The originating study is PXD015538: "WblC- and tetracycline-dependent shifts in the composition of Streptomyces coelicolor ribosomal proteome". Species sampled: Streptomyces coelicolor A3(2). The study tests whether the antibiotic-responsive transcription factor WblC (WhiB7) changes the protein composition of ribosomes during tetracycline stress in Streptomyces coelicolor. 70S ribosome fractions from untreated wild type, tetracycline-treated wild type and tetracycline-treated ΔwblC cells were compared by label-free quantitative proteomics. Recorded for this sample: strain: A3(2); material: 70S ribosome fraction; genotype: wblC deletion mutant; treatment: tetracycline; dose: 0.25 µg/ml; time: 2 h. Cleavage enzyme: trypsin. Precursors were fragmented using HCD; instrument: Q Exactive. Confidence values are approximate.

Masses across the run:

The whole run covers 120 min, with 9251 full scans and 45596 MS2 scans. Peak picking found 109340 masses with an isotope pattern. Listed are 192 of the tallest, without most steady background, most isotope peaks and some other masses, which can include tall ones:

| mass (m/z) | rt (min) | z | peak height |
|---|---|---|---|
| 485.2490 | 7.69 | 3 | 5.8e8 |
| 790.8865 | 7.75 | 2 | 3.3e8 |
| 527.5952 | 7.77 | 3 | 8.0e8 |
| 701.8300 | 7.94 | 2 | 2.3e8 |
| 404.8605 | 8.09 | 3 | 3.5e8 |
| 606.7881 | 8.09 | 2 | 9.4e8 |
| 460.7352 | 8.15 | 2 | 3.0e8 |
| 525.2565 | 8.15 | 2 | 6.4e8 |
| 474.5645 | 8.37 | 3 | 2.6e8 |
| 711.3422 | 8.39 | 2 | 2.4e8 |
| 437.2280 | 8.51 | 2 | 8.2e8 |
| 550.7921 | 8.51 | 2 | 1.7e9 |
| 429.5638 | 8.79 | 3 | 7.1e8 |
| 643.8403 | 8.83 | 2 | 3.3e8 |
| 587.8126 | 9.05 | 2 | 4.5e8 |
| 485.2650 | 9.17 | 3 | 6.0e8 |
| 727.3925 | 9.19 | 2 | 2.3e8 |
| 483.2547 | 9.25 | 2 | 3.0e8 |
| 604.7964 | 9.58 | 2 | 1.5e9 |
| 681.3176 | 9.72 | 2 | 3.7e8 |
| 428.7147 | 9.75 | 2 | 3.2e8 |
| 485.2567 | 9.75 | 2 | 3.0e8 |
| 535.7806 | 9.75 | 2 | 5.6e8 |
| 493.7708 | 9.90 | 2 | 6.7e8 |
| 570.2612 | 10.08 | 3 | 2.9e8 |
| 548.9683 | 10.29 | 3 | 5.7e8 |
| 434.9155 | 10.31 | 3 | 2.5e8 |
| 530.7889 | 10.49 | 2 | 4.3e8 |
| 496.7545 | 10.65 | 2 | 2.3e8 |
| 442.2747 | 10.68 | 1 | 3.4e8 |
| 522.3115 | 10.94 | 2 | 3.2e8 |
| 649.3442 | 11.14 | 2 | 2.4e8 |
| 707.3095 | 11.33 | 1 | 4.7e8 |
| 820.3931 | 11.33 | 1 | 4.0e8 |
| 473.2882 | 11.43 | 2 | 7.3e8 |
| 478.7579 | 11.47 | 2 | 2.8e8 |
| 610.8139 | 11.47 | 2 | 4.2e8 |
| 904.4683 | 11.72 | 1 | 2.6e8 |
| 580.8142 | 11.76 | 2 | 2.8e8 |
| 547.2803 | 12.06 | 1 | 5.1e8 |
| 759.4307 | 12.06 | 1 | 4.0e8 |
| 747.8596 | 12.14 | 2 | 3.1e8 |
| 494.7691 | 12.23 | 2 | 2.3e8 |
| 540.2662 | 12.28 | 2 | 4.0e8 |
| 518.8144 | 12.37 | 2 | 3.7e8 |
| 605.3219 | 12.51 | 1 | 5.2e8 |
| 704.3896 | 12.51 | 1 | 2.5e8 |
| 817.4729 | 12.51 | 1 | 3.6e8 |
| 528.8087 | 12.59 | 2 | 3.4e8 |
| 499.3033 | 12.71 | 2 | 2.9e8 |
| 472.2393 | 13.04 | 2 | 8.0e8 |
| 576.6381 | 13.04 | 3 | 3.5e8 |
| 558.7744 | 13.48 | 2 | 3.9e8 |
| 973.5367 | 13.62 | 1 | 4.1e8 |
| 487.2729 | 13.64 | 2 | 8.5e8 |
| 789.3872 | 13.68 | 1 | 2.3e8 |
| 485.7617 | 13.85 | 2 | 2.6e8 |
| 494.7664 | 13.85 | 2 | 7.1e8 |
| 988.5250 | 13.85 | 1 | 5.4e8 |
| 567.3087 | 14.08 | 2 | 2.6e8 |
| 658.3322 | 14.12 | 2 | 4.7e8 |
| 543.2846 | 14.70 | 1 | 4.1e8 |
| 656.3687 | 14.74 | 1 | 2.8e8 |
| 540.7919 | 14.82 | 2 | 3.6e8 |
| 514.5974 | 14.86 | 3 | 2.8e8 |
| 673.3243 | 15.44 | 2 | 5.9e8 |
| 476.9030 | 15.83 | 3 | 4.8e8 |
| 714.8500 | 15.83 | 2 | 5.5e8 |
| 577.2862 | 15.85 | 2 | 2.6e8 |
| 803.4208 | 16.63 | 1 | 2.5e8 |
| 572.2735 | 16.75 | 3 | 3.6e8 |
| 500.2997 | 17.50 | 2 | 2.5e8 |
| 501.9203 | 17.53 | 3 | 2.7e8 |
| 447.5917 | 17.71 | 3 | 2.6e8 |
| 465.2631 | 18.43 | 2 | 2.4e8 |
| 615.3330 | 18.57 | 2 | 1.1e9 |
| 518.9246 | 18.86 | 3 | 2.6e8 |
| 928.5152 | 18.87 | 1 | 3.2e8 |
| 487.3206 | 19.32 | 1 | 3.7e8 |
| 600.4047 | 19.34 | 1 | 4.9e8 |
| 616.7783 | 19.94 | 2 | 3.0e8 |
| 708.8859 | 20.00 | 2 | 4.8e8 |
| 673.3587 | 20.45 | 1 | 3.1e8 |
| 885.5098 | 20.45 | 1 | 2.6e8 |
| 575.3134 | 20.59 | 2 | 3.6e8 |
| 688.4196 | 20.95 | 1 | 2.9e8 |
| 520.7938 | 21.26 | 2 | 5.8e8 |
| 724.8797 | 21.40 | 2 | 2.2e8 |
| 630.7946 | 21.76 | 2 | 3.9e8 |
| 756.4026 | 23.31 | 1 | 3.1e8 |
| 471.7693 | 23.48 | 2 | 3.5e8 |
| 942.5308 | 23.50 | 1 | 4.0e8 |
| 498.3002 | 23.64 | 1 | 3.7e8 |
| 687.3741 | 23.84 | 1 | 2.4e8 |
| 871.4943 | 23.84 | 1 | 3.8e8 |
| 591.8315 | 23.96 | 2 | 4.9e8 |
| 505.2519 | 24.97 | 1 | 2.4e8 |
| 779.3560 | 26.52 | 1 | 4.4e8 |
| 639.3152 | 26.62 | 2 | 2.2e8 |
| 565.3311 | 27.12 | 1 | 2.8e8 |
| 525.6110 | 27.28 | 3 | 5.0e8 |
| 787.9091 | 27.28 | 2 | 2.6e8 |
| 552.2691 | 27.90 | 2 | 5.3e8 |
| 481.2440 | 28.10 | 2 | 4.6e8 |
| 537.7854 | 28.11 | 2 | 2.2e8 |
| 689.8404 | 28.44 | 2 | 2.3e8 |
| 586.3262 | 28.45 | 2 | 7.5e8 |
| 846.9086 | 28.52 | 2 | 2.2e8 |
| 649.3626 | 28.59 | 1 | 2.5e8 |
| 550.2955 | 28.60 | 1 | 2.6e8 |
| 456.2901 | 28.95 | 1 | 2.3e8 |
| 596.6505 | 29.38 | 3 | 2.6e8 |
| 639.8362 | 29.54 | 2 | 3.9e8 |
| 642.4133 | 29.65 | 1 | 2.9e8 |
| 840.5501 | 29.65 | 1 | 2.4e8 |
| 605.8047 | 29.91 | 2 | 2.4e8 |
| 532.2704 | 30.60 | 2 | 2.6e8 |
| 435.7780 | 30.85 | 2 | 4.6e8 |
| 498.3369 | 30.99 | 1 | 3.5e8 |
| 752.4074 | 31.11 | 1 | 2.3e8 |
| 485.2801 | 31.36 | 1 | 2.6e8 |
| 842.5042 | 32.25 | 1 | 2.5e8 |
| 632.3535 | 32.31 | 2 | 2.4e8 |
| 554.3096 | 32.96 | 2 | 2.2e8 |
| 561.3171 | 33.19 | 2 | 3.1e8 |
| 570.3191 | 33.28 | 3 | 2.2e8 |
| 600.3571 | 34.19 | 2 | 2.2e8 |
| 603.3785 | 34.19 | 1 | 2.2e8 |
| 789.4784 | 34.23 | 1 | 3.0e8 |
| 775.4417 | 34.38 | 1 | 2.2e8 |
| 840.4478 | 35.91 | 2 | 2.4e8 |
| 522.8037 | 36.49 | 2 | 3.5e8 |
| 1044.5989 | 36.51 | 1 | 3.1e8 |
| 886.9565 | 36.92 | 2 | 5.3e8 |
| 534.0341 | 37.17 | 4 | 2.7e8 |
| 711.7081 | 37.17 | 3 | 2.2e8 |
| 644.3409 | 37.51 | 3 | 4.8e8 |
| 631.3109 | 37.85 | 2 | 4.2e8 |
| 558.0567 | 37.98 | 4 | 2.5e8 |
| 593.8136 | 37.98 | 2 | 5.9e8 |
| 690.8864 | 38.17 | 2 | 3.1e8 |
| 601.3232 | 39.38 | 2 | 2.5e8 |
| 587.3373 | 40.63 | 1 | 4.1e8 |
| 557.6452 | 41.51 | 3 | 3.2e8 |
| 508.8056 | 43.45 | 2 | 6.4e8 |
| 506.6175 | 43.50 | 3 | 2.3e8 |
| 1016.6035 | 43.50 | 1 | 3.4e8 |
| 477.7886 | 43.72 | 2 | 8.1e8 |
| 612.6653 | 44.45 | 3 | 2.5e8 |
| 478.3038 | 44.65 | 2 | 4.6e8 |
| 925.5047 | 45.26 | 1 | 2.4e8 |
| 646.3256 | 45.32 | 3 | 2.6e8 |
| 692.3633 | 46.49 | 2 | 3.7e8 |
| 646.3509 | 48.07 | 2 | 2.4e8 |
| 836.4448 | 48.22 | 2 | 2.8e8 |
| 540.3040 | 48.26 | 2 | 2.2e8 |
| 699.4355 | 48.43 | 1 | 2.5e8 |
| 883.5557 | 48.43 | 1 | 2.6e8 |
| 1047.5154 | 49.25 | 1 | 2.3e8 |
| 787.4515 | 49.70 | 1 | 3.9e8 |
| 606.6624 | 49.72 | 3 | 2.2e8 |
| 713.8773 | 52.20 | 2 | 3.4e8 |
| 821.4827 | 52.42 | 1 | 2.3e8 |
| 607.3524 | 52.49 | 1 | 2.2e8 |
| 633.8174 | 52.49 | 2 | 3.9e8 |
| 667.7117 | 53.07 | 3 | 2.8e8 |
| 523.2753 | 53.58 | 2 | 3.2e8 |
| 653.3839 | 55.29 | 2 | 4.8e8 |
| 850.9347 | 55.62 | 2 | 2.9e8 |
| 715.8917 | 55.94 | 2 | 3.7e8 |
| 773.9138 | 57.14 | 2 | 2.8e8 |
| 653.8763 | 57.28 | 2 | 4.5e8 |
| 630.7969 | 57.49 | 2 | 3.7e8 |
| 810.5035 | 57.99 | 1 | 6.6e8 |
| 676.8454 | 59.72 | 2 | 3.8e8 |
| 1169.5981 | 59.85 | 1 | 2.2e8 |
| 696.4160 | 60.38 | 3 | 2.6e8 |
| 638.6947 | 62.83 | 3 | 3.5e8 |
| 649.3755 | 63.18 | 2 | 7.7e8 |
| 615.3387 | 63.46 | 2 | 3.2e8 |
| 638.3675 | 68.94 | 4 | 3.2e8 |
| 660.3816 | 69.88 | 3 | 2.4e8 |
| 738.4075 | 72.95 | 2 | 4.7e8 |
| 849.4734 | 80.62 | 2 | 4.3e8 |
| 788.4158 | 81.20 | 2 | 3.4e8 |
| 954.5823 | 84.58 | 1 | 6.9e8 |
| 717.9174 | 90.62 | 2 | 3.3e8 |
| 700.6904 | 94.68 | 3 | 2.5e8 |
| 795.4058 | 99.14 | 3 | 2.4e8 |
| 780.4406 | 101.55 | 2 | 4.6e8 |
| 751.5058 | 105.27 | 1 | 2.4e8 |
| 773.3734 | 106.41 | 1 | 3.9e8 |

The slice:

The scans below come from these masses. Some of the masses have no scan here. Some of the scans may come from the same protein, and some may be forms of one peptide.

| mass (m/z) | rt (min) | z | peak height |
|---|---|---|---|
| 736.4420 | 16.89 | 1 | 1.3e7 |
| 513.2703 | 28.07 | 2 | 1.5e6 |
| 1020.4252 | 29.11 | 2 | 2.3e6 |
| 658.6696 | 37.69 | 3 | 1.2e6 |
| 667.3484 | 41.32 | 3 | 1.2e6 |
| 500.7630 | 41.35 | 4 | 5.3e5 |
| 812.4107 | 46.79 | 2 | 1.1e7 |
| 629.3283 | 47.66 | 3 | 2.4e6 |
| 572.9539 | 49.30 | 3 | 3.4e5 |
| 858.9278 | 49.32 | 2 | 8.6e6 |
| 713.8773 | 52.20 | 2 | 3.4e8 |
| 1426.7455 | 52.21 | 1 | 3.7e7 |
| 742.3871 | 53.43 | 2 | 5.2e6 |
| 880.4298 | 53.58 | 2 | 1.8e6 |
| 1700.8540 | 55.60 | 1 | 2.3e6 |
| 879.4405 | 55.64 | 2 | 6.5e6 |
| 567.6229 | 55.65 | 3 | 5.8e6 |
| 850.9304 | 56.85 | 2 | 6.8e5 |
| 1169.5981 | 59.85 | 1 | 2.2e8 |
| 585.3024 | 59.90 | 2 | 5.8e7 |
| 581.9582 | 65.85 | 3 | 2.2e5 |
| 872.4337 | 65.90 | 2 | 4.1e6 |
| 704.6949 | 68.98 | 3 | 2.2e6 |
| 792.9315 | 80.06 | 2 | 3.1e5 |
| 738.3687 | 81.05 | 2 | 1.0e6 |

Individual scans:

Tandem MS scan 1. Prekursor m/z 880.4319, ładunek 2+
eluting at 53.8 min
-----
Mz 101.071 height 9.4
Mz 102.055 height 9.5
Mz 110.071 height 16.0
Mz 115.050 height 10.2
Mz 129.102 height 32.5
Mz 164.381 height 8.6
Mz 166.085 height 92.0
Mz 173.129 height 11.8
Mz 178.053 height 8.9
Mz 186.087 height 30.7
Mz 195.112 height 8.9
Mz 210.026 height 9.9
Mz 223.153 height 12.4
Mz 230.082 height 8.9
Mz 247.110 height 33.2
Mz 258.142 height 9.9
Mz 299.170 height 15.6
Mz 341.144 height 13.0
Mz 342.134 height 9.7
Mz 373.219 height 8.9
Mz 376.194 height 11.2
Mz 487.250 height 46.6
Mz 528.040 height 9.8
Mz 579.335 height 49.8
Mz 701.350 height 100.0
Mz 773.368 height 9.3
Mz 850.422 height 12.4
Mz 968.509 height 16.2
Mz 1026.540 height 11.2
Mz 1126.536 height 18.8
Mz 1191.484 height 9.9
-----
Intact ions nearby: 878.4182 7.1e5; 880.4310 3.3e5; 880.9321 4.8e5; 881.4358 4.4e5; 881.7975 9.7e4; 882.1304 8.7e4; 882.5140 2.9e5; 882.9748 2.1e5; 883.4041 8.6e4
Peptide candidates:
1. [Carbamyl]-AALSTTM[Oxidation]GPGIPLDSNR [toss-up]
Peak assignments:
  115.050 b1
  186.087 b2
  299.170 b3
  376.194 y3
  487.250 b5
  701.350 y6
  968.509 y9

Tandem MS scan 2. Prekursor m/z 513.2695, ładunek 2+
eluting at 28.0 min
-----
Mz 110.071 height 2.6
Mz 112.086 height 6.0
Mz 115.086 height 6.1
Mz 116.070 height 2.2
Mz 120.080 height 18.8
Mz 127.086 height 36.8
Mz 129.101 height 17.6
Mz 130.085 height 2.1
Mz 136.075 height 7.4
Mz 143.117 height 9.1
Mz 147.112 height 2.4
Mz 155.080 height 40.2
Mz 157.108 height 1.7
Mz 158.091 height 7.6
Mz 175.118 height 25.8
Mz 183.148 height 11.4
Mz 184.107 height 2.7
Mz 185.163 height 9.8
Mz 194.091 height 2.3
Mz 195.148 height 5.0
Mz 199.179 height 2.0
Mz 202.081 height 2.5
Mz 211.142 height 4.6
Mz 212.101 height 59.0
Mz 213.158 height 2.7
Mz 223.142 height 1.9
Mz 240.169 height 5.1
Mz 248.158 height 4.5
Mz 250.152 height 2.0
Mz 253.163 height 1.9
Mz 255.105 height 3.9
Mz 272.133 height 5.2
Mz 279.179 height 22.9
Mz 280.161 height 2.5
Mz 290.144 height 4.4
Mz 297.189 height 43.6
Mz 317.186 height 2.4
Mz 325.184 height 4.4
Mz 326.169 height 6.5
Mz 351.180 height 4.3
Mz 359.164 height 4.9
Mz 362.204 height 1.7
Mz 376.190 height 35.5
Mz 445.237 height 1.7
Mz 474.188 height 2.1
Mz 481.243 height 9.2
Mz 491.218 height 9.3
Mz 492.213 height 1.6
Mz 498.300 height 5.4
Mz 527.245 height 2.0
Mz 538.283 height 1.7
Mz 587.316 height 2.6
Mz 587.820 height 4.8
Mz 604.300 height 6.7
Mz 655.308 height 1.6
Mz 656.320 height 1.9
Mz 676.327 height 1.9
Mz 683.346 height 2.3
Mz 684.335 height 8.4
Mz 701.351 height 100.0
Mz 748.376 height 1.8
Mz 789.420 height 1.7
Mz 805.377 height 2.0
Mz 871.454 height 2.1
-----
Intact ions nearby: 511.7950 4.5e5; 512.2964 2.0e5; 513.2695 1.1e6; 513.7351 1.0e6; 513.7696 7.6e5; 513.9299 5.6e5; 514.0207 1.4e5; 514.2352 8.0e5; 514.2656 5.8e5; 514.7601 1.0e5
Peptide candidates:
1. GPGIPLDSNR [near certain]
Peak assignments:
  112.086 R-NH3 immonium
  127.086 a2
  155.080 b2
  157.108 y1-H2O
  158.091 y1-NH3
  175.118 y1
  183.148 internal IP-CO
  184.107 a3
  194.091 b3-H2O
  202.081 internal SN
  211.142 internal IP
  212.101 b3
  272.133 y2-NH3
  297.189 a4
  325.184 b4
  326.169 internal PLD
  351.180 y6 2+
  359.164 y3-NH3
  376.190 y3
  474.188 y4-NH3
  491.218 y4
  527.245 internal PLDSN
  604.300 y5
  683.346 y6-H2O
  701.351 y6
  871.454 y8

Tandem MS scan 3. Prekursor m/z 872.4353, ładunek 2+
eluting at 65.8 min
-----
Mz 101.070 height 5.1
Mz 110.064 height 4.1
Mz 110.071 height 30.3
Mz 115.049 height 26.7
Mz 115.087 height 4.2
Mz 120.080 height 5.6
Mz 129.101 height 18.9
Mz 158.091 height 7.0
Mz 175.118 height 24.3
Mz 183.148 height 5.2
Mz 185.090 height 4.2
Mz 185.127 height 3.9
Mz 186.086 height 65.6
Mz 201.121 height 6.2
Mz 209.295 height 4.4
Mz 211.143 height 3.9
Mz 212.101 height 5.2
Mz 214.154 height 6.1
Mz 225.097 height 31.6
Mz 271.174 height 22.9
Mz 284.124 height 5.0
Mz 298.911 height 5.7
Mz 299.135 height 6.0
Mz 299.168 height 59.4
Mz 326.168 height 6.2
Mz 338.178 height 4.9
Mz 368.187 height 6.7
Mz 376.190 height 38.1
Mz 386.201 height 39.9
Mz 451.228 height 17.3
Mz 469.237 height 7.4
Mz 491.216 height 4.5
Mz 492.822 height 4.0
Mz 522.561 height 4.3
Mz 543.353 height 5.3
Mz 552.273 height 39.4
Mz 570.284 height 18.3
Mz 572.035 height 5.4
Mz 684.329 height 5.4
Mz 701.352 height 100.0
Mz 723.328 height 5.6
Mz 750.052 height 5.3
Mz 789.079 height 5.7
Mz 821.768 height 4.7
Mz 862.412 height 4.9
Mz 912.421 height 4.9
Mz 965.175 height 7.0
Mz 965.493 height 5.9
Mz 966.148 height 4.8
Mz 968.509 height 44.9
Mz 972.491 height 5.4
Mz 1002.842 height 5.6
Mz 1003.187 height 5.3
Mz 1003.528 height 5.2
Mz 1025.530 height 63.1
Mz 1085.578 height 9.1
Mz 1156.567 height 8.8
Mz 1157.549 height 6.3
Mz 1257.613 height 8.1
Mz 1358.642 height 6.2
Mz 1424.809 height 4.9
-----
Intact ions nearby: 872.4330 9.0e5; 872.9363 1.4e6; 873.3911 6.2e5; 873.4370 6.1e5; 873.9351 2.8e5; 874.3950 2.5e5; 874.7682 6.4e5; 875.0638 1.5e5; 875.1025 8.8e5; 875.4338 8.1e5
Against scan 2, this peptide measures about 718.33 Da heavier. Shared peaks include scan 2's y1, y3, y4 and y6.
Peptide candidates:
1. [Carbamyl]-AALSTTMGPGIPLDSNR [very likely]
Peak assignments:
  115.049 b1
  158.091 a2
  175.118 y1
  183.148 internal IP-CO
  185.127 internal AL
  186.086 b2
  201.121 internal LS
  211.143 internal IP
  212.101 internal GPG
  271.174 a3
  299.168 b3
  326.168 internal PLD
  368.187 b4-H2O
  376.190 y3
  386.201 b4
  469.237 b5-H2O
  491.216 y4
  570.284 b6-H2O
  684.329 y6-NH3
  701.352 y6
  912.421 b10-H2O
  968.509 y9
  1025.530 y10
  1156.567 y11
  1257.613 y12

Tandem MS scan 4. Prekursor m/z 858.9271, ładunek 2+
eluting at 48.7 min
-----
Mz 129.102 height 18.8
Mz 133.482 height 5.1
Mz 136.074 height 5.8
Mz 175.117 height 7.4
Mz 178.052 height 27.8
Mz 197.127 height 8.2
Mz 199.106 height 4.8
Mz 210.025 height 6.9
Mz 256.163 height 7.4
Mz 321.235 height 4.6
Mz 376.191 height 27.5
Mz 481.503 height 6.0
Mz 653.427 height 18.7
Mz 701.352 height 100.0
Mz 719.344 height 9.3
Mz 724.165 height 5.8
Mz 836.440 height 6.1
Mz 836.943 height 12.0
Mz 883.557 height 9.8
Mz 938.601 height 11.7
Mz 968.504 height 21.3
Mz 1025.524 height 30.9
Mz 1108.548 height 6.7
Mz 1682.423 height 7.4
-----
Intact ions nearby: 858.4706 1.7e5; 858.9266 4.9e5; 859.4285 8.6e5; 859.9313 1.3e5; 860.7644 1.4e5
Against scan 3, the neutral mass is about 27.02 Da lighter. The peaks in common include that scan's y1, y3, y6, y9 and y10.
Peptide candidates:
1. AALSTTM[Oxidation]GPGIPLDSNR [very likely]
Peak assignments:
  175.117 y1
  256.163 b3
  376.191 y3
  701.352 y6
  968.504 y9
  1025.524 y10

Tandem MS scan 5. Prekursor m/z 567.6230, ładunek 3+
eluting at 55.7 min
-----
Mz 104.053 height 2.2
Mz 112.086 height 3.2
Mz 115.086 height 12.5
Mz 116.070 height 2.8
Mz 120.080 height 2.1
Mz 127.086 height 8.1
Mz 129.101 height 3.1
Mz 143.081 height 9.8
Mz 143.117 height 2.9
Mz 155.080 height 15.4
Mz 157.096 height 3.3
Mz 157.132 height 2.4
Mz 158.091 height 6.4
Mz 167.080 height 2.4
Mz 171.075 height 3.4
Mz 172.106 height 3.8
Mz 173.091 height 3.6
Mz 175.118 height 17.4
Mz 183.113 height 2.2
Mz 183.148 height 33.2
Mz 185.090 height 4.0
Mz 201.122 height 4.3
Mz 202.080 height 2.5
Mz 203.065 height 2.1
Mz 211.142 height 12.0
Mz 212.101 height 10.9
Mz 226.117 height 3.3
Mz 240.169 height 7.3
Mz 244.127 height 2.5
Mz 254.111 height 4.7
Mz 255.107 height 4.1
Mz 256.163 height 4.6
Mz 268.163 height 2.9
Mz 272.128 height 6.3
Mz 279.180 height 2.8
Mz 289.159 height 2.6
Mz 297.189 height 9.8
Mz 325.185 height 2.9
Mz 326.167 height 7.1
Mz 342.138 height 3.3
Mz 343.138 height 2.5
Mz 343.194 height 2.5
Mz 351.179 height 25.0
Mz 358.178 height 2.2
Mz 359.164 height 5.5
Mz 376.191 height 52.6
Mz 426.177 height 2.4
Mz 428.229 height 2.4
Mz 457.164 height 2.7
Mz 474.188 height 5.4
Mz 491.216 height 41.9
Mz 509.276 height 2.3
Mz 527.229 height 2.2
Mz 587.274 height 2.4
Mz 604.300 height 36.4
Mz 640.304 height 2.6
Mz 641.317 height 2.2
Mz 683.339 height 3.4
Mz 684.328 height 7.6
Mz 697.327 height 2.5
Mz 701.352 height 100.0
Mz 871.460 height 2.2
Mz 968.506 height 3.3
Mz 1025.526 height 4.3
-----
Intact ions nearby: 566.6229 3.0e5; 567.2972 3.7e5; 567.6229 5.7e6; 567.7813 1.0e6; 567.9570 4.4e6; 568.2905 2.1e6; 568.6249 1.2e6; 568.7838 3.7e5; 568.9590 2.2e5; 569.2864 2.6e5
Compared with scan 4, this peptide measures about 15.99 Da lighter. Recurring here: that scan's b3, y1, y3, y6, y9 and y10.
Peptide candidates:
1. AALSTTMGPGIPLDSNR [near certain]
Peak assignments:
  104.053 M immonium
  112.086 R-NH3 immonium
  115.086 a2
  127.086 internal GP-CO
  143.081 b2
  155.080 internal GP
  158.091 y1-NH3
  175.118 y1
  183.113 internal LS-H2O
  183.148 internal IP-CO
  201.122 internal LS
  202.080 internal SN
  203.065 internal DS
  211.142 internal IP
  212.101 internal GPG
  256.163 b3
  268.163 internal PGI
  289.159 y2
  325.185 b4-H2O
  326.167 internal PLD
  343.138 internal MGPG
  343.194 b4
  351.179 y6 2+
  358.178 y3-H2O
  359.164 y3-NH3
  376.191 y3
  474.188 y4-NH3
  491.216 y4
  587.274 y5-NH3
  604.300 y5
  683.339 y6-H2O
  684.328 y6-NH3
  701.352 y6
  871.460 y8
  968.506 y9
  1025.526 y10

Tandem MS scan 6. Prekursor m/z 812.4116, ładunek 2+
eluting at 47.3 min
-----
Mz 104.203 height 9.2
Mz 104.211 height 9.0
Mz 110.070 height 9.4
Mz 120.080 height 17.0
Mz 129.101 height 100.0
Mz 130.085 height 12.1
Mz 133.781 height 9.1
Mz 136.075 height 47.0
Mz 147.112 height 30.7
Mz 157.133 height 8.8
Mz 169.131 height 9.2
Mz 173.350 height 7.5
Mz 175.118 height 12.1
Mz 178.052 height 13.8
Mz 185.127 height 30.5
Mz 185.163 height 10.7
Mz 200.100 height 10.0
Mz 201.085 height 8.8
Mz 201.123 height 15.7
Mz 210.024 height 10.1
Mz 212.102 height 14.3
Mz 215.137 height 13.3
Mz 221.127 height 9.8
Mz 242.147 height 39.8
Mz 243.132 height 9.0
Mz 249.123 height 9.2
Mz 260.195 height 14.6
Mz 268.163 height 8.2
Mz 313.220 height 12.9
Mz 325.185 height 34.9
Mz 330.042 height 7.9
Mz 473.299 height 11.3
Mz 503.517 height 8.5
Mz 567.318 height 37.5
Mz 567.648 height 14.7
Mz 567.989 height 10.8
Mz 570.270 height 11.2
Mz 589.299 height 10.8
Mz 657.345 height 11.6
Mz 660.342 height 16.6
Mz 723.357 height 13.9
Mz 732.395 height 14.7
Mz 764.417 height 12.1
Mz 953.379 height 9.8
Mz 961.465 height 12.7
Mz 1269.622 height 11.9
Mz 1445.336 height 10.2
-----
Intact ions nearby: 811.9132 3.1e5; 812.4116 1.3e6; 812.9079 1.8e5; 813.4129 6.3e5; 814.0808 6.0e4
Peptide candidates:
1. IAGVYSANDGMAGGVIK at M+1 [very likely]
Peak assignments:
  129.101 y1-H2O
  130.085 y1-NH3
  136.075 Y immonium
  147.112 y1
  157.133 a2
  185.127 b2
  242.147 b3
  260.195 y2
  473.299 y5
  732.395 y8
  961.465 y10

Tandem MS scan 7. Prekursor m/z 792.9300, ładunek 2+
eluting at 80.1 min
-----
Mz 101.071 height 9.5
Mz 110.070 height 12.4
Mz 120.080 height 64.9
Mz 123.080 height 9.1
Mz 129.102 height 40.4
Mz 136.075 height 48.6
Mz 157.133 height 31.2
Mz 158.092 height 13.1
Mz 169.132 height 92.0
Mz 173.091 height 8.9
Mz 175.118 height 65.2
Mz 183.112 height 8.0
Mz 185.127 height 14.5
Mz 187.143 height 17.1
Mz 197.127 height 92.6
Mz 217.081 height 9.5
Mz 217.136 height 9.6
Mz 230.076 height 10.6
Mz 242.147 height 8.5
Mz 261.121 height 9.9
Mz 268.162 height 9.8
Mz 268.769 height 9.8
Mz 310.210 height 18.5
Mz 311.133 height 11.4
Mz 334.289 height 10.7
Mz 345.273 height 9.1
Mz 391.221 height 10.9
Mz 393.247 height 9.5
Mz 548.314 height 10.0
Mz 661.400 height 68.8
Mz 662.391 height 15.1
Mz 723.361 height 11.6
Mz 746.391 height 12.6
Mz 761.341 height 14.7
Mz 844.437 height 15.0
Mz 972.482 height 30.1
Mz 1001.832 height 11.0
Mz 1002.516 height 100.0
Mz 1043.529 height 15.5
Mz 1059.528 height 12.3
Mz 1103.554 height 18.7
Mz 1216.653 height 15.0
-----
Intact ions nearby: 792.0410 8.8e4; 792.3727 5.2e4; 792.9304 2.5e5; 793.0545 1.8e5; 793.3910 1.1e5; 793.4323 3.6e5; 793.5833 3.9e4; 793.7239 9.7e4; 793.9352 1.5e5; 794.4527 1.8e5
Peptide candidates:
1. TAPVLTPEDLPYLR [near certain]
Peak assignments:
  136.075 Y immonium
  158.092 y1-NH3
  173.091 b2
  175.118 y1
  242.147 a3
  268.162 internal APV
  310.210 internal PVL
  548.314 y4
  661.400 y5
  1002.516 y8
  1103.554 y9
  1216.653 y10

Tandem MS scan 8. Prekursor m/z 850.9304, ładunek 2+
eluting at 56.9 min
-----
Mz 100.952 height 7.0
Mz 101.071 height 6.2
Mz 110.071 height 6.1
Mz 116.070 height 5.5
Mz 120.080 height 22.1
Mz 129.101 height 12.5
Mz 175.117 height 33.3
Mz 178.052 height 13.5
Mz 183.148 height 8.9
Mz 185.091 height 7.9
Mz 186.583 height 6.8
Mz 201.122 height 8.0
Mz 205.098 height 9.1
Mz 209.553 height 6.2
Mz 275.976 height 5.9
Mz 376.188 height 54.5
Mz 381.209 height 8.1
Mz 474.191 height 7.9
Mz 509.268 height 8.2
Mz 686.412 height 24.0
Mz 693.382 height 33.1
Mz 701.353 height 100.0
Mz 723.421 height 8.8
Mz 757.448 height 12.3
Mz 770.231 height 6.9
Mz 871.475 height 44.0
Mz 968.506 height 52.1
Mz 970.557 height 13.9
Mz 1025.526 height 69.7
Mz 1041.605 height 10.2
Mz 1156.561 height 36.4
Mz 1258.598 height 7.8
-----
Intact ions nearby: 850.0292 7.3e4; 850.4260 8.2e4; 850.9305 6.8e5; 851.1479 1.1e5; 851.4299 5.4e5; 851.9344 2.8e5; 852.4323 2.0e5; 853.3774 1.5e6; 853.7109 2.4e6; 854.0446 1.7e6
The same neutral mass as scan 5, at another charge. Recurring here: that scan's y1, y3, y6, y8, y9 and y10.
Peptide candidates:
1. AALSTTMGPGIPLDSNR [very likely]
Peak assignments:
  175.117 y1
  201.122 internal LS
  376.188 y3
  474.191 y4-NH3
  701.353 y6
  871.475 y8
  968.506 y9
  1025.526 y10
  1156.561 y11

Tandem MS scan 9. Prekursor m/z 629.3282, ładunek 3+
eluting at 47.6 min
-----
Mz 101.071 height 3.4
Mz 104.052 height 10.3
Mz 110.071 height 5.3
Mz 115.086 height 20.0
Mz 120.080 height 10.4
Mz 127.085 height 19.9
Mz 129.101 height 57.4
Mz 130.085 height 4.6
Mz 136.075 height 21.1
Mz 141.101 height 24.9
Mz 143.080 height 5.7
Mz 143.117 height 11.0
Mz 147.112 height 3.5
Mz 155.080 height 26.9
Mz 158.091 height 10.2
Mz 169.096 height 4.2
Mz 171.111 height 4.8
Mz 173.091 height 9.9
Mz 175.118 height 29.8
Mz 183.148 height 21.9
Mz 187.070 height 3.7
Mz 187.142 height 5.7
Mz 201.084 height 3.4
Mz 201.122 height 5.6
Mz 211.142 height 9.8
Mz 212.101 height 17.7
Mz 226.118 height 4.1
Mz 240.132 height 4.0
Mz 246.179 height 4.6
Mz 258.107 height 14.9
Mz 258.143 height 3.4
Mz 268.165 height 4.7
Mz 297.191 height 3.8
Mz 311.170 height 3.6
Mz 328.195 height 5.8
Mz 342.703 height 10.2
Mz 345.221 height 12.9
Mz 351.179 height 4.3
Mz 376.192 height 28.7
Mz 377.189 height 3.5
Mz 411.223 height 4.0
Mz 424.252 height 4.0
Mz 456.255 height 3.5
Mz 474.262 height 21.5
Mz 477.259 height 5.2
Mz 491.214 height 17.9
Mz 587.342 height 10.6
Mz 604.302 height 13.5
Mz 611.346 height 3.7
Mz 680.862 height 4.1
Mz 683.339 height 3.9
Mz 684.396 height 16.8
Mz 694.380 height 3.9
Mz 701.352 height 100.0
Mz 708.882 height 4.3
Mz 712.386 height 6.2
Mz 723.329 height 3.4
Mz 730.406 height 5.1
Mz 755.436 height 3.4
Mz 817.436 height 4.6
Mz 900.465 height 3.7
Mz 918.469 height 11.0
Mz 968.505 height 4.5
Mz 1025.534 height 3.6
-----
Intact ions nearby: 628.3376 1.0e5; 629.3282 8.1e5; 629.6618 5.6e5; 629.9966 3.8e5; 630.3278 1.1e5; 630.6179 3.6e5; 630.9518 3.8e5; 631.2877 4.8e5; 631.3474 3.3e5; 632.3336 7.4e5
Compared with scan 5, this peptide measures about 185.12 Da heavier. Recurring here: that scan's y1, y3, y4, y5, y6, y6 2+, y9 and y10. Moved by the same mass: that scan's b2 to 328.195 (b3 here).
Peptide candidates:
1. [Carbamidomethyl]-KAALSTTMGPGIPLDSNR [likely]
2. K[Carbamidomethyl]AALSTTMGPGIPLDSNR [long shot]
Peak assignments under the best match:
  104.052 M immonium
  120.080 b2-H2O 2+
  158.091 y1-NH3
  175.118 y1
  212.101 internal GPG
  240.132 b2-NH3
  268.165 internal PGI
  311.170 b3-NH3
  328.195 b3
  351.179 y6 2+
  376.192 y3
  424.252 b4-NH3
  491.214 y4
  604.302 y5
  611.346 b6-H2O
  683.339 y6-H2O
  701.352 y6
  712.386 b7-H2O
  730.406 b7
  900.465 b9-H2O
  918.469 b9
  968.505 y9
  1025.534 y10

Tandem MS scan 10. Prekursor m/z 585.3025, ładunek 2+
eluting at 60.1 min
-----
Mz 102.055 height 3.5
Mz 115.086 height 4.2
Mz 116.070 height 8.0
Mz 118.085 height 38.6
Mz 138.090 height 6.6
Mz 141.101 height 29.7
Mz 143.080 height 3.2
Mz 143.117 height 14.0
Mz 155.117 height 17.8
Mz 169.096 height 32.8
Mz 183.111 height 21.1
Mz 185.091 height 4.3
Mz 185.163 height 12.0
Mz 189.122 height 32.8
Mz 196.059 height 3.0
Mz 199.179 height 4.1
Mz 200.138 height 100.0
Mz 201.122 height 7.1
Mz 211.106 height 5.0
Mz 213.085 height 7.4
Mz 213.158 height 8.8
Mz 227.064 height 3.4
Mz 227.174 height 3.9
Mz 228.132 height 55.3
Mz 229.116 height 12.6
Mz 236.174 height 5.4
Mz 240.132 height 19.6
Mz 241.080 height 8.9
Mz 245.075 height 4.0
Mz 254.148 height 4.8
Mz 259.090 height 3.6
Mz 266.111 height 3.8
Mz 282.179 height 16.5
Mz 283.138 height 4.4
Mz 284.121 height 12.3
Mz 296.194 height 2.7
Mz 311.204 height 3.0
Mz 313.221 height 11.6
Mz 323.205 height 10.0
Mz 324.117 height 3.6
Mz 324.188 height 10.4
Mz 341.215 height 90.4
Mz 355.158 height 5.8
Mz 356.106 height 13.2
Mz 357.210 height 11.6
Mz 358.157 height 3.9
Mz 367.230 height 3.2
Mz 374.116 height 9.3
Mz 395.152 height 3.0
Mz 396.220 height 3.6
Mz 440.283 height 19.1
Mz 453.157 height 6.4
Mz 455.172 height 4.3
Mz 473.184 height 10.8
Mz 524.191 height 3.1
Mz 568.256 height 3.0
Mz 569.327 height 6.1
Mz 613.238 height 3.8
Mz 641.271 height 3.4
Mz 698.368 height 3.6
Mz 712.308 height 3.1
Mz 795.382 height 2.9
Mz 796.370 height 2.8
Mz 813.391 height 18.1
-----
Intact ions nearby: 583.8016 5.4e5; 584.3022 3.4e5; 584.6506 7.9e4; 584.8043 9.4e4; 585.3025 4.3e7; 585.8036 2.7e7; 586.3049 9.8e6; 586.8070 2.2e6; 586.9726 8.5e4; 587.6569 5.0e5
Peptide candidates:
1. NLLVEEDPAAV [near certain]
Peak assignments:
  102.055 E immonium
  115.086 internal AA-CO
  118.085 y1
  141.101 internal PA-CO
  143.080 internal AA
  169.096 internal PA
  185.091 internal DP-CO
  185.163 internal LV-CO
  189.122 y2
  199.179 internal LL-CO
  200.138 a2
  201.122 internal VE-CO
  211.106 b2-NH3
  213.085 internal DP
  213.158 internal LV
  227.064 internal ED-H2O
  227.174 internal LL
  228.132 b2
  229.116 internal VE
  240.132 internal PAA
  241.080 internal EE-H2O
  245.075 internal ED
  259.090 internal EE
  284.121 internal DPA
  313.221 a3
  323.205 b3-H2O
  324.188 b3-NH3
  341.215 b3
  355.158 internal DPAA
  356.106 internal EED-H2O
  357.210 y4
  358.157 internal VEE
  374.116 internal EED
  440.283 b4
  473.184 internal VEED
  569.327 b5
  698.368 b6
  712.308 y7-H2O
  795.382 b7-H2O
  796.370 b7-NH3
  813.391 b7

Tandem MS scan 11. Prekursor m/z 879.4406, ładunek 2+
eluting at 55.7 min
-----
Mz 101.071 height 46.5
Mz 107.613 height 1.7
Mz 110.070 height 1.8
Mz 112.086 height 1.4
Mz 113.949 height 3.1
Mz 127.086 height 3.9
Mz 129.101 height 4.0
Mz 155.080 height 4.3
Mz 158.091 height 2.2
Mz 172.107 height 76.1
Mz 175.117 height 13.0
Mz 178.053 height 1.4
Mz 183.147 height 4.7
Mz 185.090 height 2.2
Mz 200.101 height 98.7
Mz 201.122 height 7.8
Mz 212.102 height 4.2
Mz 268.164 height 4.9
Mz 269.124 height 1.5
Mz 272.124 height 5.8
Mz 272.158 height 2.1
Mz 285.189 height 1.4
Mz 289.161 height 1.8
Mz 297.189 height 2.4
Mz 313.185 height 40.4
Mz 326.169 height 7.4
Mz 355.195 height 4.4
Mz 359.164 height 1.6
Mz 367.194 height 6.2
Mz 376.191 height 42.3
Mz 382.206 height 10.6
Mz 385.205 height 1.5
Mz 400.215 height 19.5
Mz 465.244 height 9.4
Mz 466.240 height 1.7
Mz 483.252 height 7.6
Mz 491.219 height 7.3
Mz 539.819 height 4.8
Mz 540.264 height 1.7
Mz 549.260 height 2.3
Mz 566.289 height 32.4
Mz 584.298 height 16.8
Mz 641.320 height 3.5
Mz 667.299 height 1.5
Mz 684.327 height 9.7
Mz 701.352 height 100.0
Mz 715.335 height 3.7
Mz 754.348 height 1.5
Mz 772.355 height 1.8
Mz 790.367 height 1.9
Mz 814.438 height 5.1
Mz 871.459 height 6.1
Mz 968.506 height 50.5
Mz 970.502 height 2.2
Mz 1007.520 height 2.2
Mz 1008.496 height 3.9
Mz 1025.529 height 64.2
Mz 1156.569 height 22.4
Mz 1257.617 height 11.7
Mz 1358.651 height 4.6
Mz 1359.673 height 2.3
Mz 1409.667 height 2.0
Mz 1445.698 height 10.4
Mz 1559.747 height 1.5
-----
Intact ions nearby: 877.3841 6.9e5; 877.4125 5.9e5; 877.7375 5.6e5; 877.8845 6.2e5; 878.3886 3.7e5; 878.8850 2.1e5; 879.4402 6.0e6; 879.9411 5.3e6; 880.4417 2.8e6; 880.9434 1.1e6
Against scan 5, this peptide measures about 57.02 Da heavier. Shared peaks include scan 5's y1, y2, y3, y4, y6, y8, y9 and y10. Shifted by that mass: scan 5's b2 to 200.101, b3 to 313.185, b4 to 400.215.
Peptide candidates:
1. [Carbamidomethyl]-AALSTTMGPGIPLDSNR [likely]
Peak assignments:
  101.071 a1
  112.086 R-NH3 immonium
  127.086 internal GP-CO
  155.080 internal GP
  158.091 y1-NH3
  172.107 a2
  175.117 y1
  200.101 b2
  201.122 internal LS
  212.102 internal GPG
  268.164 internal PGI
  272.158 internal ALS
  285.189 a3
  289.161 y2
  313.185 b3
  326.169 internal PLD
  359.164 y3-NH3
  376.191 y3
  382.206 b4-H2O
  400.215 b4
  483.252 b5-H2O
  491.219 y4
  584.298 b6-H2O
  684.327 y6-NH3
  701.352 y6
  715.335 b7-H2O
  772.355 b8-H2O
  790.367 b8
  814.438 y7
  871.459 y8
  968.506 y9
  1007.520 y10-H2O
  1008.496 y10-NH3
  1025.529 y10
  1156.569 y11
  1257.617 y12
  1358.651 y13
  1445.698 y14

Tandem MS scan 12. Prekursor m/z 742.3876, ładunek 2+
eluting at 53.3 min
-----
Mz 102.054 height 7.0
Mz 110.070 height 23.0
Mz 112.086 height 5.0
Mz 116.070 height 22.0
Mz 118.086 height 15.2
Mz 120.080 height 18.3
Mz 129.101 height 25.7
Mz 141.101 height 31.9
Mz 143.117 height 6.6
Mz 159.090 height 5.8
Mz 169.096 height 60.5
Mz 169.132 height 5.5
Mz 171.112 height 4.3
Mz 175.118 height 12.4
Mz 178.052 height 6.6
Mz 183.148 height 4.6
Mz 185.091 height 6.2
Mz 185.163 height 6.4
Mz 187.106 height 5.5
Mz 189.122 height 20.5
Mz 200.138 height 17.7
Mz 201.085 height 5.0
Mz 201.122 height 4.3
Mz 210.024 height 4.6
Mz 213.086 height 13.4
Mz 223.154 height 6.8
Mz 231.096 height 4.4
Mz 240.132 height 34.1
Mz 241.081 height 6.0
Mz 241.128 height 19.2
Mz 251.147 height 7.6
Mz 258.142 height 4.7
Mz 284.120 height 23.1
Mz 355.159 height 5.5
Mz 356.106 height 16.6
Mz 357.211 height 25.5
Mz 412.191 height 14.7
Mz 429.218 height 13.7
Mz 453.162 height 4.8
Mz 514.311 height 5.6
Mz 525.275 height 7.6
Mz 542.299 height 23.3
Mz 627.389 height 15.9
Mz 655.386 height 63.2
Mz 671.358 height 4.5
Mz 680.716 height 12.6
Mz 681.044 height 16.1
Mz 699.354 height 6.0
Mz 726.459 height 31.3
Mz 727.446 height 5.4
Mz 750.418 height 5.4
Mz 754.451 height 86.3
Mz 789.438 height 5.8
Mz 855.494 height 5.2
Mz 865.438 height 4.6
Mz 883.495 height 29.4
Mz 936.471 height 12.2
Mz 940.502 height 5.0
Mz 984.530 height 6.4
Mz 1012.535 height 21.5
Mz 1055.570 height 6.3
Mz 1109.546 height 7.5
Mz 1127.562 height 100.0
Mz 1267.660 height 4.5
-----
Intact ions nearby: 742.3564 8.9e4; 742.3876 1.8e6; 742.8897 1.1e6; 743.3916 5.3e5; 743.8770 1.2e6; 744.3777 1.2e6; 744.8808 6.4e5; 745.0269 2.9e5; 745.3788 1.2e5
Relative to scan 10, the neutral mass is about 314.17 Da heavier. Recurring here: scan 10's y1, y2 and y4. Moved by the same mass: scan 10's b2 to 542.299 (b4 here), b3 to 655.386 (b5 here), b4 to 754.451 (b6 here), b5 to 883.495 (b7 here), b6 to 1012.535 (b8 here).
Peptide candidates:
1. [Carbamidomethyl]-TRNLLVEEDPAAV [likely]
Peak assignments:
  102.054 E immonium
  112.086 R-NH3 immonium
  118.086 y1
  141.101 internal PA-CO
  169.096 internal PA
  171.112 y2-H2O
  185.091 internal DP-CO
  189.122 y2
  213.086 internal DP
  240.132 internal PAA
  284.120 internal DPA
  355.159 internal DPAA
  357.211 y4
  412.191 b3-NH3
  429.218 b3
  525.275 b4-NH3
  542.299 b4
  627.389 a5
  655.386 b5
  726.459 a6
  754.451 b6
  855.494 a7
  883.495 b7
  1012.535 b8
  1109.546 b9-H2O
  1127.562 b9

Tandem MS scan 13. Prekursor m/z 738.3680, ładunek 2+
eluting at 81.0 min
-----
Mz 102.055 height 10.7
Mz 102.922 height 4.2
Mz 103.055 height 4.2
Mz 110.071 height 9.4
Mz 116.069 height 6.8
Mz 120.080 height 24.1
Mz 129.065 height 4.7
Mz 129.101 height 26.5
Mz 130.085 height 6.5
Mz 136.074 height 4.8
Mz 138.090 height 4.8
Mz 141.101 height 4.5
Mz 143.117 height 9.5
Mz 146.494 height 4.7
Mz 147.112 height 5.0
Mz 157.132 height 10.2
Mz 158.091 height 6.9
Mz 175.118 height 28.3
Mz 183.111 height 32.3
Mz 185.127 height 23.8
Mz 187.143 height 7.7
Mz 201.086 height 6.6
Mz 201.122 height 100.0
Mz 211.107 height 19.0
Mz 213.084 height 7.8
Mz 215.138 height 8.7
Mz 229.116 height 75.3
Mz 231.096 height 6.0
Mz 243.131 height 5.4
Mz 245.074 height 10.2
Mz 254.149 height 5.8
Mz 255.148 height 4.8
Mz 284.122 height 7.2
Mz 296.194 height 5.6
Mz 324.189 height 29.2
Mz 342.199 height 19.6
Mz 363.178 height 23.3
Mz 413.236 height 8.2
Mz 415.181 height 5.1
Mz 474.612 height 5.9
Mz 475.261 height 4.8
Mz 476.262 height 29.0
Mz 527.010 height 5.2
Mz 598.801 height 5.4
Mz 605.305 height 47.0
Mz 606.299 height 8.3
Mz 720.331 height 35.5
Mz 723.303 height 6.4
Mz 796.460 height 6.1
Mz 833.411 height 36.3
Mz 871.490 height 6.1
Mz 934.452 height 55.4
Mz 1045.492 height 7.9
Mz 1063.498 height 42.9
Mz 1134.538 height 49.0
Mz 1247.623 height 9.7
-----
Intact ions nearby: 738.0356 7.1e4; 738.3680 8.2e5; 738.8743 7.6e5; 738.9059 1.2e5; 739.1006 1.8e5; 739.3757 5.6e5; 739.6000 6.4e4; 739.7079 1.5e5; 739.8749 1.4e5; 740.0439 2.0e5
Peptide candidates:
1. EVLAETLDELGMR [near certain]
Peak assignments:
  102.055 a1
  157.132 internal LA-CO
  158.091 y1-NH3
  175.118 y1
  185.127 internal LA
  187.143 internal TL-CO
  201.086 internal AE
  201.122 a2
  211.107 b2-H2O
  213.084 internal ET-H2O
  215.138 internal TL
  229.116 b2
  231.096 internal ET
  243.131 internal EL
  245.074 internal DE
  324.189 b3-H2O
  342.199 b3
  363.178 y3
  413.236 b4
  415.181 internal DELG
  476.262 y4
  605.305 y5
  720.331 y6
  833.411 y7
  934.452 y8
  1045.492 y9-H2O
  1063.498 y9
  1134.538 y10
  1247.623 y11

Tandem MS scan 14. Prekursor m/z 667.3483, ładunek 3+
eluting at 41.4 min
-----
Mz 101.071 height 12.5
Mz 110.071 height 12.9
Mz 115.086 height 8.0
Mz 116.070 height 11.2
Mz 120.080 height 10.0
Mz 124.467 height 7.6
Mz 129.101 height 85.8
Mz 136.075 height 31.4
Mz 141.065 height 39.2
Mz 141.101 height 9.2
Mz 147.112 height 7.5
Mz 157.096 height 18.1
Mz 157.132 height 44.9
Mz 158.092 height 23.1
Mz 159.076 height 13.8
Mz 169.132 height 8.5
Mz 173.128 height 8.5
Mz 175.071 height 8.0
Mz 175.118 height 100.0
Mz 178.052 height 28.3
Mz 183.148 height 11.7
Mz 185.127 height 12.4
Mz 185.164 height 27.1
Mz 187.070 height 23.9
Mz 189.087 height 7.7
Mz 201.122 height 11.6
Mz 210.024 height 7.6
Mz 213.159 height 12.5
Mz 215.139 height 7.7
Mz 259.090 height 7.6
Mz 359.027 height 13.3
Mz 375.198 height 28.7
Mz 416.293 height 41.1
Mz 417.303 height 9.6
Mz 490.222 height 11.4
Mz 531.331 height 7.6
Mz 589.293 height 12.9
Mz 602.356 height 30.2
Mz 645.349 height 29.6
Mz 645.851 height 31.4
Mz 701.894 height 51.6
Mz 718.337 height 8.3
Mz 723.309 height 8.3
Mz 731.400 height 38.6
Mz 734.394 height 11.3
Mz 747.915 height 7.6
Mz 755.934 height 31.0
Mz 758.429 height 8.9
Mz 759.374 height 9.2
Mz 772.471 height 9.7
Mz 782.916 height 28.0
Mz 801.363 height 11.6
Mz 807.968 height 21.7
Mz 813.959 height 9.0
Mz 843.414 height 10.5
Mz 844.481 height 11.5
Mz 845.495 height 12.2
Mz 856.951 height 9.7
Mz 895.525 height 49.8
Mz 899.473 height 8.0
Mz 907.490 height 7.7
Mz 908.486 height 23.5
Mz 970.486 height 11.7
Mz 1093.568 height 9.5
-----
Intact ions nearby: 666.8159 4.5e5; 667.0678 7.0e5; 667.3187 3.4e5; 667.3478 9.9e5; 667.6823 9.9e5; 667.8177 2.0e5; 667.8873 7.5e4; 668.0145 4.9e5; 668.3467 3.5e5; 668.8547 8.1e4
Peptide candidates:
1. ADTSDIRTPAQIEADIKR [near certain]
Peak assignments:
  101.071 Q immonium
  158.092 y1-NH3
  159.076 a2
  175.118 y1
  187.070 b2
  416.293 y3
  531.331 y4
  602.356 y5
  731.400 y6
  755.934 y13 2+
  844.481 y7
  856.951 y15 2+
  907.490 y16 2+
Apparently also in the isolation window: AIEEIGKYHPTYNPSVM[Oxidation]EVDAER, charge 4, m/z 666.82; its peaks: b2 185.127, y3 375.198, y4 490.222, y5 589.293, y6 718.337

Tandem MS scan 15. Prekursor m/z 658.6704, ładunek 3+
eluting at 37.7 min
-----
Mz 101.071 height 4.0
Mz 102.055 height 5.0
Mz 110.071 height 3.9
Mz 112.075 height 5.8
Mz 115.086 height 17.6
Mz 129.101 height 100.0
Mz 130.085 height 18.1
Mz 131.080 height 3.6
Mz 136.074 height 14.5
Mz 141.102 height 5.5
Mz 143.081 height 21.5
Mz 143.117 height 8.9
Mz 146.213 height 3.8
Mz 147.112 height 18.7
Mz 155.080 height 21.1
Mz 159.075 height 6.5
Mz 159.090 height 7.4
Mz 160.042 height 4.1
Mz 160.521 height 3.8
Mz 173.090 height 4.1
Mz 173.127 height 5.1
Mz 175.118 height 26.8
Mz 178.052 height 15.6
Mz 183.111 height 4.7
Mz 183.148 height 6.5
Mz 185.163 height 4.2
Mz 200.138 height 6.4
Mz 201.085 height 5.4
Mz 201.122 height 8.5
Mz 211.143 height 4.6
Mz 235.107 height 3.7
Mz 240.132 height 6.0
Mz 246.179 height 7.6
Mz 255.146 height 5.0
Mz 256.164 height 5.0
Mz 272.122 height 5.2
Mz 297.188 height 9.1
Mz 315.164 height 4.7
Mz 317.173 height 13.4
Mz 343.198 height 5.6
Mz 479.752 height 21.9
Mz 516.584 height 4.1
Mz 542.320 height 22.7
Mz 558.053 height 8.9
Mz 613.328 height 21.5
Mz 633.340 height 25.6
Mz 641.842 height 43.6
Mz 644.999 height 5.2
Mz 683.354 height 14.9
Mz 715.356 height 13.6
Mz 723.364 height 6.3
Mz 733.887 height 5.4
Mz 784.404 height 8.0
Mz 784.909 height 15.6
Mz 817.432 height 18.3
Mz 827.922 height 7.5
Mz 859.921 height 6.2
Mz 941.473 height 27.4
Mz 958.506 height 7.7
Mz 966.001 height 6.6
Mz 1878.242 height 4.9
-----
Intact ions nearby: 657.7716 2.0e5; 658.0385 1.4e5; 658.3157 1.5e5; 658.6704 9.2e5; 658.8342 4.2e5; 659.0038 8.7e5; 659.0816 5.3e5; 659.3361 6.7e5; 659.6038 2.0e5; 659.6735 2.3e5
Relative to scan 4, this peptide measures about 257.15 Da heavier. Shared peaks include scan 4's b3 and y1. Moved by the same mass: scan 4's y3 to 633.340 (y5 here), y6 to 958.506 (y8 here).
Peptide candidates:
1. AALSTTM[Oxidation]GPGIPLDSNRTR [near certain]
Peak assignments:
  115.086 a2
  143.081 b2
  175.118 y1
  256.164 b3
  317.173 y5 2+
  343.198 b4
  479.752 y8 2+
  613.328 y11 2+
  633.340 y5
  641.842 y12 2+
  715.356 y13 2+
  827.922 y16-CH4SO 2+
  859.921 y16 2+
  941.473 y8-NH3
  958.506 y8

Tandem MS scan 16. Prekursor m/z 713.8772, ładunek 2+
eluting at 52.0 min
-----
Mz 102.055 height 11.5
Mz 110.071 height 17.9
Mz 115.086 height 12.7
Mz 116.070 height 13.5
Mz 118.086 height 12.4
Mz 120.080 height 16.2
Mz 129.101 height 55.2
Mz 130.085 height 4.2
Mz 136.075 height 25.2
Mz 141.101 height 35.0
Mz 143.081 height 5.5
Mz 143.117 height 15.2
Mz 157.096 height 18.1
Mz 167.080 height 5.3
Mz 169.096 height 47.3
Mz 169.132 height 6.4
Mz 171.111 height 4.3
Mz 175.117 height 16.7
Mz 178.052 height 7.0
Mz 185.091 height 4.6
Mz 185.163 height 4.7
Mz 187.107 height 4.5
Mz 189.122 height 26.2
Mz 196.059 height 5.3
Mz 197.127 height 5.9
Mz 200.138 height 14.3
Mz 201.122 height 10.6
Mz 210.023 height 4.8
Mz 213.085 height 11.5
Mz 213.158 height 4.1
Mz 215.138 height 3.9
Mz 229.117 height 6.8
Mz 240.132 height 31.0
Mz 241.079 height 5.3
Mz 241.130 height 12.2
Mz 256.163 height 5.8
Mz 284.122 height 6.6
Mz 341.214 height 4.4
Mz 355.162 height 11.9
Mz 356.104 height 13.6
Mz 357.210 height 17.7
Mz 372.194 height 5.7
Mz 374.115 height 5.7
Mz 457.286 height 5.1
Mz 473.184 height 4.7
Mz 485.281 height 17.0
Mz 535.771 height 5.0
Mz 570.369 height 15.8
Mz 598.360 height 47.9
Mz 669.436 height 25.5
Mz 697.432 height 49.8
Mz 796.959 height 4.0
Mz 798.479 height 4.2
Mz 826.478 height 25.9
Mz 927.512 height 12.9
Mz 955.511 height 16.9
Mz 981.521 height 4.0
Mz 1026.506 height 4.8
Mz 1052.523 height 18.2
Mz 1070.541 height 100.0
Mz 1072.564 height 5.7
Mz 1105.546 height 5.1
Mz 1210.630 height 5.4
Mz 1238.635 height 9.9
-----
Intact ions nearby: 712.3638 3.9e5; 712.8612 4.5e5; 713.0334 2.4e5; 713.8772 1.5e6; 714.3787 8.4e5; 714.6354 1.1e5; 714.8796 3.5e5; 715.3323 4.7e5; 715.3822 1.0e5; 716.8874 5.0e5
Compared with scan 10, the neutral mass is about 257.15 Da heavier. Recurring here: scan 10's y1, y2 and y4. Shifted by that mass: scan 10's b2 to 485.281 (b4 here), b3 to 598.360 (b5 here), b4 to 697.432 (b6 here), b5 to 826.478 (b7 here), b6 to 955.511 (b8 here).
Peptide candidates:
1. TRNLLVEEDPAAV [near certain]
Peak assignments:
  102.055 E immonium
  118.086 y1
  171.111 y2-H2O
  189.122 y2
  240.132 internal PAA
  241.130 b2-NH3
  284.122 internal DPA
  341.214 internal NLL
  356.104 internal EED-H2O
  357.210 y4
  372.194 b3
  374.115 internal EED
  457.286 a4
  473.184 internal VEED
  485.281 b4
  535.771 b9 2+
  570.369 a5
  598.360 b5
  669.436 a6
  697.432 b6
  798.479 a7
  826.478 b7
  955.511 b8
  1052.523 b9-H2O
  1070.541 b9
  1210.630 a11
  1238.635 b11

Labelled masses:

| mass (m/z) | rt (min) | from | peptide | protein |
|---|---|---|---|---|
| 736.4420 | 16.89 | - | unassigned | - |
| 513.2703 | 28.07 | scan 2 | GPGIPLDSNR | rplA |
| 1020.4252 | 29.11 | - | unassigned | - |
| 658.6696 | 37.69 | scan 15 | AALSTTM[Oxidation]GPGIPLDSNRTR | rplA |
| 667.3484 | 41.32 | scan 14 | ADTSDIRTPAQIEADIKR | Membrane protein (Q9KZQ3) |
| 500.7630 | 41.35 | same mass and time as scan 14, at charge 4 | ADTSDIRTPAQIEADIKR | Membrane protein (Q9KZQ3) |
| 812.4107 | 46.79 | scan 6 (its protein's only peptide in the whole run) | IAGVYSANDGMAGGVIK at M+1 | Secreted solute-binding protein (Q9KYQ3) (rests on one peptide) |
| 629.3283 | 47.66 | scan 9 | [Carbamidomethyl]-KAALSTTMGPGIPLDSNR (uncertain) | rplA, if the peptide is right |
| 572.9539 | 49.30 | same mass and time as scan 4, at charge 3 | AALSTTM[Oxidation]GPGIPLDSNR | rplA |
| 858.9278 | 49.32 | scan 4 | AALSTTM[Oxidation]GPGIPLDSNR | rplA |
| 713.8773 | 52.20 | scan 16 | TRNLLVEEDPAAV | rplA |
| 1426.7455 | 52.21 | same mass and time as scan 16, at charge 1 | TRNLLVEEDPAAV | rplA |
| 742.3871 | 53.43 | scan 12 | [Carbamidomethyl]-TRNLLVEEDPAAV (uncertain) | rplA, if the peptide is right |
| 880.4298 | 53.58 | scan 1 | [Carbamyl]-AALSTTM[Oxidation]GPGIPLDSNR (only a guess) | rplA, if the peptide is right |
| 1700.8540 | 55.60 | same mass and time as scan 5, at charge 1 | AALSTTMGPGIPLDSNR | rplA |
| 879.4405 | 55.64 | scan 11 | [Carbamidomethyl]-AALSTTMGPGIPLDSNR (uncertain) | rplA, if the peptide is right |
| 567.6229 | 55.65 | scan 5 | AALSTTMGPGIPLDSNR | rplA |
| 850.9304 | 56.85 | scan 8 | AALSTTMGPGIPLDSNR | rplA |
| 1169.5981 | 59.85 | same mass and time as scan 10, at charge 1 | NLLVEEDPAAV | rplA |
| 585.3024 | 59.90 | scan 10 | NLLVEEDPAAV | rplA |
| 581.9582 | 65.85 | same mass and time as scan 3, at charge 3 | [Carbamyl]-AALSTTMGPGIPLDSNR | rplA |
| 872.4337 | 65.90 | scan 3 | [Carbamyl]-AALSTTMGPGIPLDSNR | rplA |
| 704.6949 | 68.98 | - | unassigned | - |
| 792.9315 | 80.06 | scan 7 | TAPVLTPEDLPYLR | Integral membrane regulatory protein (Q9KZL1) |
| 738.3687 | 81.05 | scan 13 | EVLAETLDELGMR | Membrane protein (Q9KZQ3) |

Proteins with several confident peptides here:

- Scans 2, 3, 4, 5, 8, 10, 15 and 16: 5 peptides of Large ribosomal subunit protein uL1 (rplA, P48950). These scans cover residues 212-241 of its 241 residues. Scans 1, 9, 11 and 12 may belong here too.
- Scans 13 and 14: 2 peptides of Membrane protein (SCO2900, Q9KZQ3). These scans cover residues 2-19 and 22-34 of its 110 residues.